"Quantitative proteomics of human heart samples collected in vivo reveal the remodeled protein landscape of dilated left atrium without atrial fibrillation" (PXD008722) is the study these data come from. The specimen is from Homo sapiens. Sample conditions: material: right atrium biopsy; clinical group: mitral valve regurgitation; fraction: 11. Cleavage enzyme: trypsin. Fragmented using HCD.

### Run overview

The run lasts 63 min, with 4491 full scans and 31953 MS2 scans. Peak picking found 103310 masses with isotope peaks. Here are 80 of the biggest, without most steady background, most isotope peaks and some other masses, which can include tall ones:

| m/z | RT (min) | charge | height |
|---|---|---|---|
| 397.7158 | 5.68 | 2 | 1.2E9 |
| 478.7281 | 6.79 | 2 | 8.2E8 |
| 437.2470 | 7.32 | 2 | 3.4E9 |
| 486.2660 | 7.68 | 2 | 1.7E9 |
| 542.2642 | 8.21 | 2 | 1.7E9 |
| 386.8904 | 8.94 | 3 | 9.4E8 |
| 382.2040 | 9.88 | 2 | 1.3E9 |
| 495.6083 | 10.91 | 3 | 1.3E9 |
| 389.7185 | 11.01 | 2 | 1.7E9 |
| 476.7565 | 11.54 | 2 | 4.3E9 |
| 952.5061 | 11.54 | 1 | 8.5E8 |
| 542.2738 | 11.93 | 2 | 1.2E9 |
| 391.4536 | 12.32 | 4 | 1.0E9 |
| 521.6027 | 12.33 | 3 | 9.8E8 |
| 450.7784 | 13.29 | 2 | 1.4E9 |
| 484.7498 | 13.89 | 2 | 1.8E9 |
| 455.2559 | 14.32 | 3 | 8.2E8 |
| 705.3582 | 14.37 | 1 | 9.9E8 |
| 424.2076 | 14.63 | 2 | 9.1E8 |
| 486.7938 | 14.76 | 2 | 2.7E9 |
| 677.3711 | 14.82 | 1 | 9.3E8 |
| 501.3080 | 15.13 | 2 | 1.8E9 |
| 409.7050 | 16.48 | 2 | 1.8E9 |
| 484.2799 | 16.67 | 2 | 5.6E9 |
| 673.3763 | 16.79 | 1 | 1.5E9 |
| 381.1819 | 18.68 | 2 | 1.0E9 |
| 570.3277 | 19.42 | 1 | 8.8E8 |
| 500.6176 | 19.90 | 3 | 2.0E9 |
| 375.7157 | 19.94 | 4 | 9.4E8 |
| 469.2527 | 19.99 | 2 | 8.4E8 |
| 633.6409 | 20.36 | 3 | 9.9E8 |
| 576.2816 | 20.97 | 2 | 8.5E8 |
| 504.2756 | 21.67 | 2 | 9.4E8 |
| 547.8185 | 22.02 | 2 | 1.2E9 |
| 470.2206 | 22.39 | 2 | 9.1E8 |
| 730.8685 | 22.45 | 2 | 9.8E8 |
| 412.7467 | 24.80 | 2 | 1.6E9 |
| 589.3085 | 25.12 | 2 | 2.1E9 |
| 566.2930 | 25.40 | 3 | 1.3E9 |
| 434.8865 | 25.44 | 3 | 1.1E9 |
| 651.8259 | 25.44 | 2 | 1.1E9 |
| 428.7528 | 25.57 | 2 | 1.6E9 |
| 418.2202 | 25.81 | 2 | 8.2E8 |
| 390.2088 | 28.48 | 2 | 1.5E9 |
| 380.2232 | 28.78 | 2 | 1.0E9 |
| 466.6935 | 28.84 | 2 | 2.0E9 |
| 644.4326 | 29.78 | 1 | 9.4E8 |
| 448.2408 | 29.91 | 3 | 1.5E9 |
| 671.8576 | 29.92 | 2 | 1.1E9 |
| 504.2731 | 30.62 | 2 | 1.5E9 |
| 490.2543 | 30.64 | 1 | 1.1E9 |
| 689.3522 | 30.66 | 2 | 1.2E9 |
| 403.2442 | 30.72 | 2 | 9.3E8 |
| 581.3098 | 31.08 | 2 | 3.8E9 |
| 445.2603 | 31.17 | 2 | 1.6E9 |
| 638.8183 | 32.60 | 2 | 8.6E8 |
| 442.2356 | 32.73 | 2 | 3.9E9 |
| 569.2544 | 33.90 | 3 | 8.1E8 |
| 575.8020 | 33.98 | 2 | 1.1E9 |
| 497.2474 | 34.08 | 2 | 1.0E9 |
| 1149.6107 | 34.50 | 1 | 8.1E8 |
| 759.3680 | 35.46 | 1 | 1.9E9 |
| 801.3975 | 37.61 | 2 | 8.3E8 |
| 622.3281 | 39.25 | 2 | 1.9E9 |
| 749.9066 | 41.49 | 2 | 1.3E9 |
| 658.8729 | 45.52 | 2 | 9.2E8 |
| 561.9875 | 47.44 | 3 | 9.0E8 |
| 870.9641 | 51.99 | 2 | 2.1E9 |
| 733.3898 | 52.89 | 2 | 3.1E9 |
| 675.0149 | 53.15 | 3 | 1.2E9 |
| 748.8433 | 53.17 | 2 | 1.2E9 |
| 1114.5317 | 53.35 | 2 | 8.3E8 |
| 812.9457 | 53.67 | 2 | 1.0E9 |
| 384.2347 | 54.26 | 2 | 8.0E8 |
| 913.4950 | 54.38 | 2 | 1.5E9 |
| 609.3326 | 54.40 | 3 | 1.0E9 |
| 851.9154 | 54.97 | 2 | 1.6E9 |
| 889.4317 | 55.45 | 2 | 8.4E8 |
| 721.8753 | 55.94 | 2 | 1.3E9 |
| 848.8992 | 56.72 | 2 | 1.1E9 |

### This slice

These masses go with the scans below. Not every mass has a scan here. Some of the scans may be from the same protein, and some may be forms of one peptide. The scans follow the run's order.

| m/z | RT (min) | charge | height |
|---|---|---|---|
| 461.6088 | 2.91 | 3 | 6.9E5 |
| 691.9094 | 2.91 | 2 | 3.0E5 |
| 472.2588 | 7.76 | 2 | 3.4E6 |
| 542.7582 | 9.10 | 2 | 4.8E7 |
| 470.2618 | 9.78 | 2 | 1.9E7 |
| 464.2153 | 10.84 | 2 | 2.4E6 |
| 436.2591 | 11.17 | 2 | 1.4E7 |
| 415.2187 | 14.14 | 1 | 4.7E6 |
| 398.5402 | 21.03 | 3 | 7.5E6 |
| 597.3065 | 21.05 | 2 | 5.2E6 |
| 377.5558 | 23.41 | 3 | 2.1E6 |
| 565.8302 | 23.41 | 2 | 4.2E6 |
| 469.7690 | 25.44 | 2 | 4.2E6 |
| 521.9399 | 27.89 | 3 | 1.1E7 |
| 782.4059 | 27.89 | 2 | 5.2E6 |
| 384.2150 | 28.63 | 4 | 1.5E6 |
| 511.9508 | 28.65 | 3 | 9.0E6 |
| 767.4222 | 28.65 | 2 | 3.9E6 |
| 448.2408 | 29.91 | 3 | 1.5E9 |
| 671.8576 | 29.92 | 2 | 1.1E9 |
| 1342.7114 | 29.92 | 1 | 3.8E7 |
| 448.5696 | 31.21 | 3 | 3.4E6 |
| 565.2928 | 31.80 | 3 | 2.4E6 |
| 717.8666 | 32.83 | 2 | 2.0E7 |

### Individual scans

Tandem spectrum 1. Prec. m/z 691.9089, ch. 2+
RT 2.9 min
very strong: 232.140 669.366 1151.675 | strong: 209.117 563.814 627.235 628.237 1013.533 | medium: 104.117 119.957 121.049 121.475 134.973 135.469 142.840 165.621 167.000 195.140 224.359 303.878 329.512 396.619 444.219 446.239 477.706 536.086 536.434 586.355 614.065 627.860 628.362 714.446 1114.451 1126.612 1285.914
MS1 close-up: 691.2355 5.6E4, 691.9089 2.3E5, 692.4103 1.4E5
Peak annotations: {"y2": 232.140, "y4": 444.219, "y10++": 563.814, "b5": 586.355, "y11++": 627.860, "y11++ isotope": 628.362, "y6": 669.366, "b6": 714.446, "y9": 1013.533, "y10": 1126.612, "b10": 1151.675}
Top candidate: KKLSEKPKPN[Deamidated]GR (99%)

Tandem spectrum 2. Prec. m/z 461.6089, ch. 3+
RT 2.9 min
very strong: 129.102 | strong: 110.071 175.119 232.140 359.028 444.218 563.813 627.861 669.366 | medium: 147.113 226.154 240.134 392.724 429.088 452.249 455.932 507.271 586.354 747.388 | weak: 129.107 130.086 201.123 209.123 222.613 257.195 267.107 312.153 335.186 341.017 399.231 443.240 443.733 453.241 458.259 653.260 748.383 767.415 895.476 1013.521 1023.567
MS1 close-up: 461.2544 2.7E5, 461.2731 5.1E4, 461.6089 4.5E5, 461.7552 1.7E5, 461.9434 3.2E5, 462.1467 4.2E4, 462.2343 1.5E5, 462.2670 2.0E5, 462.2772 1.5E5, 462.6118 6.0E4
The same neutral mass as scan 1, in a different charge state and at about the same time. Shared peaks include scan 1's b5, y2, y4, y6, y10++ and y11++.
Peak annotations: {"b2++": 129.102, "y1": 175.119, "int. LS": 201.123, "y4++": 222.613, "int. KP": 226.154, "y2": 232.140, "b2": 257.195, "y6++": 335.186, "y7++": 399.231, "y4": 444.218, "precursor-NH3+++": 455.932, "int. KLSE": 458.259, "y9++": 507.271, "y10++": 563.813, "b5": 586.354, "y11++": 627.861, "y6": 669.366}
Top candidate: KKLSEKPKPN[Deamidated]GR (99%)

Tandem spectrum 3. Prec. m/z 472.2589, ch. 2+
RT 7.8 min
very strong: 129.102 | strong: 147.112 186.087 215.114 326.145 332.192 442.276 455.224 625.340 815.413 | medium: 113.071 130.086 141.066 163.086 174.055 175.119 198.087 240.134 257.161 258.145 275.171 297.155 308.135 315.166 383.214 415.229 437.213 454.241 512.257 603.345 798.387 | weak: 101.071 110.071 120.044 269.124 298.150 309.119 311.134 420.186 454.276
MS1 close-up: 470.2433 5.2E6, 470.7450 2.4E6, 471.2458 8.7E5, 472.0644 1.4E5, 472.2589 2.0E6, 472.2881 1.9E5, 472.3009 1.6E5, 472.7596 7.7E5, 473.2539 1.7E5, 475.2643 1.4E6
Peak annotations: {"imm(H)": 110.071, "y1": 175.119, "y3": 383.214, "b3-NH3": 415.229, "y4": 512.257, "y5": 625.340, "y6-NH3": 798.387, "y6": 815.413}
Top candidate: KW[Trp->Kynurenin]LEHAR (90%)

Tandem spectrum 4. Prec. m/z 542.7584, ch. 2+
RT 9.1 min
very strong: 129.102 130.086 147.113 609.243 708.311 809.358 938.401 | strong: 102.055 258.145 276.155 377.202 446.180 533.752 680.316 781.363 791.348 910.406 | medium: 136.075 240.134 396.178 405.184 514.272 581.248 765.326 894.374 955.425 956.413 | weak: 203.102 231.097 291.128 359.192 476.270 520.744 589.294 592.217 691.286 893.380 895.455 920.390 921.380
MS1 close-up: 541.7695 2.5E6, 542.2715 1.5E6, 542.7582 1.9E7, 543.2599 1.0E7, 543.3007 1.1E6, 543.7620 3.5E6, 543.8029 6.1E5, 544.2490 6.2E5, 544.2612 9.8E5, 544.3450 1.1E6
Peak annotations: {"imm(E)": 102.055, "y1-H2O": 129.102, "y1-NH3": 130.086, "imm(Y)": 136.075, "y1": 147.113, "int. TE-CO": 203.102, "int. TE": 231.097, "y2-H2O": 258.145, "y2": 276.155, "y3-H2O": 359.192, "y3": 377.202, "b6-H2O++": 396.178, "b6++": 405.184, "b3": 446.180, "y4": 476.270, "precursor-H2O++": 533.752, "a4": 581.248, "b4-NH3": 592.217, "b4": 609.243, "a5": 680.316, "b5-NH3": 691.286, "b5": 708.311, "a6": 781.363, "b6-H2O": 791.348, "b6": 809.358, "a7": 910.406, "b7-H2O": 920.390, "b7-NH3": 921.380, "b7": 938.401}
Top candidate: RC[Carbamidomethyl]Q[Deamidated]YVTEK (99%)

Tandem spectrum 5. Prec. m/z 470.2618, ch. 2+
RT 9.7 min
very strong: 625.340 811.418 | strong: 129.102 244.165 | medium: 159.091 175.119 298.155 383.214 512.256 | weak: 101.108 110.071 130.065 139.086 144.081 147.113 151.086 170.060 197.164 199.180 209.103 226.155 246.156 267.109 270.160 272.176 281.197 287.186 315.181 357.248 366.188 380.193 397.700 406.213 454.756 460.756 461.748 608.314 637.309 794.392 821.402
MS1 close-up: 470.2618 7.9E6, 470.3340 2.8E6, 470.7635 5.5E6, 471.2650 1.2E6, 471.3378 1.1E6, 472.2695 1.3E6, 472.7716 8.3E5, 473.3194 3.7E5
Against scan 3, the neutral mass is about 3.99 Da lighter. The peaks in common include that scan's y1, y3, y4 and y5. Shifted by that mass: that scan's y6 to 811.418.
Peak annotations: {"a1": 101.108, "imm(H)": 110.071, "imm(W)": 159.091, "y1": 175.119, "int. HA": 209.103, "y2": 246.156, "int. EH": 267.109, "a2": 287.186, "b2-NH3": 298.155, "b2": 315.181, "y3-NH3": 366.188, "int. LEH": 380.193, "y3": 383.214, "y6-NH3++": 397.700, "y6++": 406.213, "precursor-NH3++": 461.748, "y4": 512.256, "y5-NH3": 608.314, "y5": 625.340, "y6-NH3": 794.392, "y6": 811.418}
Top candidate: KWLEHAR (99%)

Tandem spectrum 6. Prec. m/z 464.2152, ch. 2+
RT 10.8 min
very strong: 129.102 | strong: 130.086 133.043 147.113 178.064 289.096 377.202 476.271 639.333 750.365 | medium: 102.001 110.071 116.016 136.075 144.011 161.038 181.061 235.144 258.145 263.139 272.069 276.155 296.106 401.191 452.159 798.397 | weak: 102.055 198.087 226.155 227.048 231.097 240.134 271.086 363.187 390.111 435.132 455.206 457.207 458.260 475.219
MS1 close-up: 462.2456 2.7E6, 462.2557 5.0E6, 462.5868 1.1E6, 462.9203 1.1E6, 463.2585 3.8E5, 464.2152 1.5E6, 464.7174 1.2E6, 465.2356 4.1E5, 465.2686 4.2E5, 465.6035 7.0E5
Relative to scan 4, this peptide measures about 157.09 Da lighter. Shared peaks include scan 4's y1, y2, y3 and y4. Shifted by that mass: that scan's b3 to 289.096 (b2 here), b4 to 452.159 (b3 here).
Peak annotations: {"imm(E)": 102.055, "y1-H2O": 129.102, "y1-NH3": 130.086, "a1": 133.043, "imm(Y)": 136.075, "y1": 147.113, "int. TE": 231.097, "int. YV-CO": 235.144, "y2-H2O": 258.145, "int. YV": 263.139, "b2-H2O": 271.086, "b2-NH3": 272.069, "y2": 276.155, "b2": 289.096, "y3": 377.202, "b3-NH3": 435.132, "b3": 452.159, "precursor-H2O++": 455.206, "y4-H2O": 458.260, "y4": 476.271, "y5": 639.333, "y6-NH3": 750.365}
Top candidate: C[Carbamidomethyl]QYVTEK (99%)

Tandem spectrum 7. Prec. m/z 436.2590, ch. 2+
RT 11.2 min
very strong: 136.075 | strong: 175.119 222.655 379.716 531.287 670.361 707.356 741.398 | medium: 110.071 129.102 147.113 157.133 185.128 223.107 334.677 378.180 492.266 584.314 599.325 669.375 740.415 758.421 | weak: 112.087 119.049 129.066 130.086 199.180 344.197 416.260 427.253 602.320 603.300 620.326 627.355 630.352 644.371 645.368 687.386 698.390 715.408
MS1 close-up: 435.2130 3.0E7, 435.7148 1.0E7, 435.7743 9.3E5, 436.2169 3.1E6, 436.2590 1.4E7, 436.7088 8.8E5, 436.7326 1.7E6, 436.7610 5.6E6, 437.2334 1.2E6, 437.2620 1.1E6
Peak annotations: {"imm(R-NH3)": 112.087, "int. AG": 129.066, "a2": 157.133, "y1": 175.119, "b2": 185.128, "y6++": 344.197, "y7++": 379.716, "precursor-H2O++": 427.253, "b6": 584.314, "y5-NH3": 599.325, "y6-H2O": 669.375, "y6-NH3": 670.361, "y6": 687.386, "y7-H2O": 740.415, "y7-NH3": 741.398, "y7": 758.421}
Top candidate: IAAGDRLR (95%)

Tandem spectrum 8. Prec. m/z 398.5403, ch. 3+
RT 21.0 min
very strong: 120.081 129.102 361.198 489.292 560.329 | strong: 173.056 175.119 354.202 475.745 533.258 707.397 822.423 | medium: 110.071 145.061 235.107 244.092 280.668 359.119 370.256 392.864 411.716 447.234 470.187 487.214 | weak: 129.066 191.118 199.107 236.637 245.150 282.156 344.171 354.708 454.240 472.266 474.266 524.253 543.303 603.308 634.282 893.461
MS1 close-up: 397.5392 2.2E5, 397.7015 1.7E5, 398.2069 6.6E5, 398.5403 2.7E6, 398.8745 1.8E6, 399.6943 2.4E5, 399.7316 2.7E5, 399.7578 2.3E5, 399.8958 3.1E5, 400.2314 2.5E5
Peak annotations: {"imm(F)": 120.081, "int. GA": 129.066, "int. DG-CO": 145.061, "int. DG": 173.056, "y1": 175.119, "b5-H2O++": 235.107, "y3-NH3++": 236.637, "int. DGA": 244.092, "y3++": 245.150, "y4++": 280.668, "y2-NH3": 344.171, "y5++": 354.202, "int. DGAD": 359.119, "y2": 361.198, "precursor-NH3+++": 392.864, "y6++": 411.716, "y7++": 447.234, "b5-NH3": 470.187, "y3-NH3": 472.266, "y8++": 475.745, "b5": 487.214, "y3": 489.292, "y9-H2O++": 524.253, "y9++": 533.258, "y4-NH3": 543.303, "y4": 560.329, "b6": 634.282, "y5": 707.397, "y6": 822.423, "y7": 893.461}
Top candidate: KDGADFAKWR (99%)

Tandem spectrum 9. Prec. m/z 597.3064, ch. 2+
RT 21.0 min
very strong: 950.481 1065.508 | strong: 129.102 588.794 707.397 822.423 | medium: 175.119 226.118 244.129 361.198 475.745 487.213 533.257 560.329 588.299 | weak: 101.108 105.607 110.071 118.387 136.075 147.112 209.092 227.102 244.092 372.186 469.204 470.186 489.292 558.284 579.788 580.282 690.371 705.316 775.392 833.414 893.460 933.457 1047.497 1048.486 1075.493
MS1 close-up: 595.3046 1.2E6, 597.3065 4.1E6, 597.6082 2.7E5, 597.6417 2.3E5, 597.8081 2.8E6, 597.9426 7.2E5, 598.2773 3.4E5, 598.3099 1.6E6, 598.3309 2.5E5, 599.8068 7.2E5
Same neutral mass as scan 8, at another charge and at about the same time. Shared peaks include that scan's y2, y3, y4, y5, y6, y7, y8++ and y9++.
Peak annotations: {"a1": 101.108, "y1": 175.119, "b2-H2O": 226.118, "b2-NH3": 227.102, "int. DGA": 244.092, "b2": 244.129, "y2": 361.198, "b4": 372.186, "b5-H2O": 469.204, "b5-NH3": 470.186, "y8++": 475.745, "b5": 487.213, "y3": 489.292, "y9++": 533.257, "y4": 560.329, "precursor-H2O++": 588.299, "precursor-NH3++": 588.794, "y5-NH3": 690.371, "b7": 705.316, "y5": 707.397, "y6": 822.423, "b8": 833.414, "y7": 893.460, "y8-NH3": 933.457, "y8": 950.481, "y9-H2O": 1047.497, "y9-NH3": 1048.486, "y9": 1065.508}
Top candidate: KDGADFAKWR (99%)

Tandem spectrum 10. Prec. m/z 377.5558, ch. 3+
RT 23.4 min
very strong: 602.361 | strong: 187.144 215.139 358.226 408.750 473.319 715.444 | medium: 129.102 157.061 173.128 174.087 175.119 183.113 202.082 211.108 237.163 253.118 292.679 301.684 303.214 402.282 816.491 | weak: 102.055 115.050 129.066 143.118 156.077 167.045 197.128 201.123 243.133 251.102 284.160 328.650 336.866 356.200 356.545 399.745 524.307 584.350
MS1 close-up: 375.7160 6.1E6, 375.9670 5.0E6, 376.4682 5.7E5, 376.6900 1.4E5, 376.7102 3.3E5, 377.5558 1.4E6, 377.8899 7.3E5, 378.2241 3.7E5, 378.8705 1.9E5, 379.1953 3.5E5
Peak annotations: {"imm(E)": 102.055, "int. SL-CO": 173.128, "a2": 174.087, "y1": 175.119, "int. SL-H2O": 183.113, "int. LT-CO": 187.144, "int. LT-H2O": 197.128, "int. SL": 201.123, "b2": 202.082, "int. LT": 215.139, "y4++": 237.163, "int. LE": 243.133, "y5-H2O++": 292.679, "y5++": 301.684, "y2": 303.214, "y6++": 358.226, "y7-H2O++": 399.745, "y3": 402.282, "y7++": 408.750, "y4": 473.319, "y5-H2O": 584.350, "y5": 602.361, "y6": 715.444, "y7": 816.491}
Top candidate: NSLTLEAVKR (99%)

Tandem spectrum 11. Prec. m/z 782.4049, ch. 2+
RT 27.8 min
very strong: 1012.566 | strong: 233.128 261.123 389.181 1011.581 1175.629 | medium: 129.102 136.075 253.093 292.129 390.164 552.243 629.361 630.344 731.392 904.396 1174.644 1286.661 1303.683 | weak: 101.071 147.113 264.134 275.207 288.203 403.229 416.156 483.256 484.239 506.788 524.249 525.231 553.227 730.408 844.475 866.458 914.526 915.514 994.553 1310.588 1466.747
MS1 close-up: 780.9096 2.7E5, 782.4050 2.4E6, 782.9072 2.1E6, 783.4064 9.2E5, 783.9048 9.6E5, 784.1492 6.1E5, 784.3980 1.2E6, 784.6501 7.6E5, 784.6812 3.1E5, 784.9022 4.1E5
Peak annotations: {"imm(Q)": 101.071, "y1-H2O": 129.102, "imm(Y)": 136.075, "y1": 147.113, "a2": 233.128, "b2": 261.123, "int. YQ-CO": 264.134, "y2": 275.207, "int. YQ": 292.129, "b3": 389.181, "int. PEQ[Deamidated]K": 484.239, "y9++": 506.788, "a4": 524.249, "b4": 552.243, "y5": 630.344, "y6": 731.392, "y7": 844.475, "y8": 915.514, "y9-H2O": 994.553, "y9": 1012.566, "y10": 1175.629, "y11-NH3": 1286.661, "y11": 1303.683, "y12": 1466.747}
Top candidate: PYQYPALTPEQ[Deamidated]KK (90%)

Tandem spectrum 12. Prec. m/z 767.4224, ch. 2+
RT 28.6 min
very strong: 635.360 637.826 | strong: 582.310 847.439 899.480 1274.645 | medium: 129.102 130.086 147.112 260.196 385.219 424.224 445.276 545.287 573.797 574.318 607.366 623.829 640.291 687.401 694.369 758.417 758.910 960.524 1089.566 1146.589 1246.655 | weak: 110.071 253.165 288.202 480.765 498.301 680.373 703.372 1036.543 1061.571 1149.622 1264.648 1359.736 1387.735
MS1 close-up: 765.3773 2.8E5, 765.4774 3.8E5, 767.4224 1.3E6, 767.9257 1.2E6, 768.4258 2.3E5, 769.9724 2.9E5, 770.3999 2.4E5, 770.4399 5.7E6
Peak annotations: {"imm(H)": 110.071, "y1-H2O": 129.102, "y1-NH3": 130.086, "y1": 147.112, "b2-NH3": 253.165, "y2": 260.196, "b3": 385.219, "b7++": 424.224, "y4": 445.276, "b8++": 480.765, "b4": 498.301, "b9++": 545.287, "b10++": 573.797, "y5": 574.318, "a5": 607.366, "y11-H2O++": 623.829, "b5": 635.360, "b11++": 637.826, "int. PDLEGQ": 640.291, "y6": 687.401, "b12++": 694.369, "precursor-H2O++": 758.417, "precursor-NH3++": 758.910, "b7": 847.439, "y8": 899.480, "b8": 960.524, "y9": 1036.543, "a9": 1061.571, "b9": 1089.566, "b10": 1146.589, "y10": 1149.622, "a11": 1246.655, "y11": 1264.648, "b11": 1274.645, "a12": 1359.736, "b12": 1387.735}
Top candidate: LRDLHPDLEGQLK (99%)

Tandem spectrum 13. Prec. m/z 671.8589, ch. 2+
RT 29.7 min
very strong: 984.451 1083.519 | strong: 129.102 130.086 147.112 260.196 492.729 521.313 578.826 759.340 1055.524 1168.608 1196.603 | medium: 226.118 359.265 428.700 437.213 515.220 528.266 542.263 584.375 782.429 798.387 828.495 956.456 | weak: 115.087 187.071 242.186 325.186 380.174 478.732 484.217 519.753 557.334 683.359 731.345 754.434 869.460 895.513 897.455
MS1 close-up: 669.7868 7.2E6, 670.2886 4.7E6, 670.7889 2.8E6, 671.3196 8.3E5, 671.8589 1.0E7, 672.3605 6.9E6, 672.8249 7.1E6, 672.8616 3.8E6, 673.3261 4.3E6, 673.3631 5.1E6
Peak annotations: {"y1-H2O": 129.102, "y1-NH3": 130.086, "y1": 147.112, "b2": 187.071, "int. PQ": 226.118, "y2-H2O": 242.186, "y2": 260.196, "int. PQV": 325.186, "y3": 359.265, "b7++": 380.174, "b8++": 428.700, "b9-NH3++": 484.217, "b9++": 492.729, "b5": 515.220, "y9++": 521.313, "b10++": 542.263, "y10++": 578.826, "y5": 584.375, "a7": 731.345, "b7": 759.340, "y7": 828.495, "a9": 956.456, "b9": 984.451, "a10": 1055.524, "b10": 1083.519, "a11": 1168.608, "b11": 1196.603}
Top candidate: ADDGRPFPQVIK (99%)

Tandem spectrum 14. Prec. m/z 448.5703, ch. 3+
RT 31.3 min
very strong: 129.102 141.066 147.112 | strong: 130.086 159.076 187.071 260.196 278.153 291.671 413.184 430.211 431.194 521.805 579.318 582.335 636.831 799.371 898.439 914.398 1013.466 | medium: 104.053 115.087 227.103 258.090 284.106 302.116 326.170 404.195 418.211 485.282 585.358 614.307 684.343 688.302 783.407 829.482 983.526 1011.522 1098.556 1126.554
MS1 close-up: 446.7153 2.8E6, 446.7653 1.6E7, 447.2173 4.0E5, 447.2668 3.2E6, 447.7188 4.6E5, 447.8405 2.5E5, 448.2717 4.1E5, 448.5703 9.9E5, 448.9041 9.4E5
Against scan 13, the neutral mass is about 0.99 Da heavier. Shared peaks include scan 13's b2, y1 and y2. Shifted by that mass, divided by the ion's charge: that scan's y5 to 585.358, y7 to 829.482, y9++ to 521.805, y10++ to 579.318.
Peak annotations: {"y1-H2O": 129.102, "y1-NH3": 130.086, "y1": 147.112, "a2": 159.076, "b2": 187.071, "y2": 260.196, "int. PQ[Deamidated]V": 326.170, "y9++": 521.805, "y10++": 579.318, "y5": 585.358, "y11++": 636.831, "y7": 829.482}
Top candidate: ADDGRPFPQ[Deamidated]VIK (95%)

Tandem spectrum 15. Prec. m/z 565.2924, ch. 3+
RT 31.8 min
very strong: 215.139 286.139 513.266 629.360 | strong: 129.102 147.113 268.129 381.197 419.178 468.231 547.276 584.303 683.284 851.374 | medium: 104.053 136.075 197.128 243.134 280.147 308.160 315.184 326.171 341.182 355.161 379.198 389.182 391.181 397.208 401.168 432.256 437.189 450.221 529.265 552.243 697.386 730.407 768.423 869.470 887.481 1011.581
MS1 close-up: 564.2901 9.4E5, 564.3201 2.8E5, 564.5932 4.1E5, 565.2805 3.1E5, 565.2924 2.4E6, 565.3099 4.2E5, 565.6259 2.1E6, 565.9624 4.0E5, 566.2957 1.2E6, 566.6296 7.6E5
Peak annotations: {"imm(M)": 104.053, "y1-H2O": 129.102, "imm(Y)": 136.075, "y1": 147.113, "y5++": 315.184, "int. PEQ": 355.161, "int. PYQ": 389.182, "int. PYQY": 552.243, "y5": 629.360, "b5": 683.284, "y6": 730.407, "b7": 851.374, "y9": 1011.581}
Top candidate: MPYQYPALTPEQKK (90%)

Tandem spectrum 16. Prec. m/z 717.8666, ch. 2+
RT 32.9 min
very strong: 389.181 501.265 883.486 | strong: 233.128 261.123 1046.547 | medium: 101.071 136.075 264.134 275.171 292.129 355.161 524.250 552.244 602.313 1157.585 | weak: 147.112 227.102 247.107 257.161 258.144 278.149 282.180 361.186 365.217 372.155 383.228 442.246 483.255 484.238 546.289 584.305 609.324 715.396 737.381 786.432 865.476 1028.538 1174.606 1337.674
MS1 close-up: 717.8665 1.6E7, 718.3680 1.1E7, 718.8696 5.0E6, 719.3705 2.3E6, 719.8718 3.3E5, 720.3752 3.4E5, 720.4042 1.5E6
Relative to scan 11, the neutral mass is about 129.08 Da lighter. The peaks in common include scan 11's b2, b3, b4 and y1. Moved by the same mass: scan 11's y5 to 501.265 (y4 here), y6 to 602.313 (y5 here), y7 to 715.396 (y6 here), y8 to 786.432 (y7 here), y9 to 883.486 (y8 here).
Peak annotations: {"imm(Q)": 101.071, "imm(Y)": 136.075, "y1": 147.112, "int. PE": 227.102, "a2": 233.128, "y2-H2O": 257.161, "y2-NH3": 258.144, "b2": 261.123, "int. YQ-CO": 264.134, "y2": 275.171, "int. PAL": 282.180, "int. YQ": 292.129, "int. PEQ": 355.161, "a3": 361.186, "b3-NH3": 372.155, "int. PALT": 383.228, "b3": 389.181, "y8++": 442.246, "y4-H2O": 483.255, "y4-NH3": 484.238, "y4": 501.265, "a4": 524.250, "b4": 552.244, "y5-H2O": 584.305, "y5": 602.313, "int. PALTPE": 609.324, "y6": 715.396, "y7": 786.432, "y8-H2O": 865.476, "y8": 883.486, "y9-H2O": 1028.538, "y9": 1046.547, "y10-NH3": 1157.585, "y10": 1174.606, "y11": 1337.674}
Top candidate: PYQYPALTPEQK (99%)

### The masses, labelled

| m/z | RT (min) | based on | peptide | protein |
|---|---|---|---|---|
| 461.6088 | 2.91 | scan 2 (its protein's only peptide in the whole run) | KKLSEKPKPN[Deamidated]GR | MTDH (rests on one peptide) |
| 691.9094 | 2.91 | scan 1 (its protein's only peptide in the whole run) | KKLSEKPKPN[Deamidated]GR | MTDH (rests on one peptide) |
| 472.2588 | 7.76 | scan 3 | KW[Trp->Kynurenin]LEHAR | ALDH4A1 |
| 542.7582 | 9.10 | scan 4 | RC[Carbamidomethyl]Q[Deamidated]YVTEK | ALDOA (or a close relative) |
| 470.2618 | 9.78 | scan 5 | KWLEHAR | ALDH4A1 |
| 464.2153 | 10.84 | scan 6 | C[Carbamidomethyl]QYVTEK | ALDOA (or a close relative) |
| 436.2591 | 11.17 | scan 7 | IAAGDRLR | UGGT1 |
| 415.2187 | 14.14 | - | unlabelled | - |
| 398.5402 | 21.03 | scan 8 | KDGADFAKWR | ALDOA (or a close relative) |
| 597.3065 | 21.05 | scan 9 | KDGADFAKWR | ALDOA (or a close relative) |
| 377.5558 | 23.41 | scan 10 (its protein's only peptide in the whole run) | NSLTLEAVKR | PGM2 (rests on one peptide) |
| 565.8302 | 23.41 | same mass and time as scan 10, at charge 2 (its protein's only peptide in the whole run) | NSLTLEAVKR | PGM2 (rests on one peptide) |
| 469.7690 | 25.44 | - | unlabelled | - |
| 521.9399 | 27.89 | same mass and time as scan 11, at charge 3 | PYQYPALTPEQ[Deamidated]KK | ALDOA |
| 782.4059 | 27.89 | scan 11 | PYQYPALTPEQ[Deamidated]KK | ALDOA |
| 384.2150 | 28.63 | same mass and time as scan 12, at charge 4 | LRDLHPDLEGQLK | UGGT1 |
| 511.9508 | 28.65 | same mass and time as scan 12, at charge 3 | LRDLHPDLEGQLK | UGGT1 |
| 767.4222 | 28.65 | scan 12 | LRDLHPDLEGQLK | UGGT1 |
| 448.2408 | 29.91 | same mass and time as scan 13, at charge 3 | ADDGRPFPQVIK | ALDOA |
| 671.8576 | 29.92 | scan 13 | ADDGRPFPQVIK | ALDOA |
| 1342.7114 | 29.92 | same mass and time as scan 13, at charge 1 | ADDGRPFPQVIK | ALDOA |
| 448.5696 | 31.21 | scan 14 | ADDGRPFPQ[Deamidated]VIK | ALDOA |
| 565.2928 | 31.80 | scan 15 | MPYQYPALTPEQKK | ALDOA |
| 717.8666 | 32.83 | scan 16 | PYQYPALTPEQK | ALDOA |

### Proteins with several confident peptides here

- Scans 4, 6, 8, 9, 11, 13, 14, 15 and 16: 7 peptides of Fructose-bisphosphate aldolase A (ALDOA, P04075). These scans cover residues 1-14, 88-99, 140-149 and 201-208 of its 364 residues. 3 of the peptides could also come from a close relative.
- Scans 7 and 12: 2 peptides of UDP-glucose:glycoprotein glucosyltransferase 1 (UGGT1, Q9NYU2). These scans cover residues 290-302 and 1428-1435 of its 1555 residues.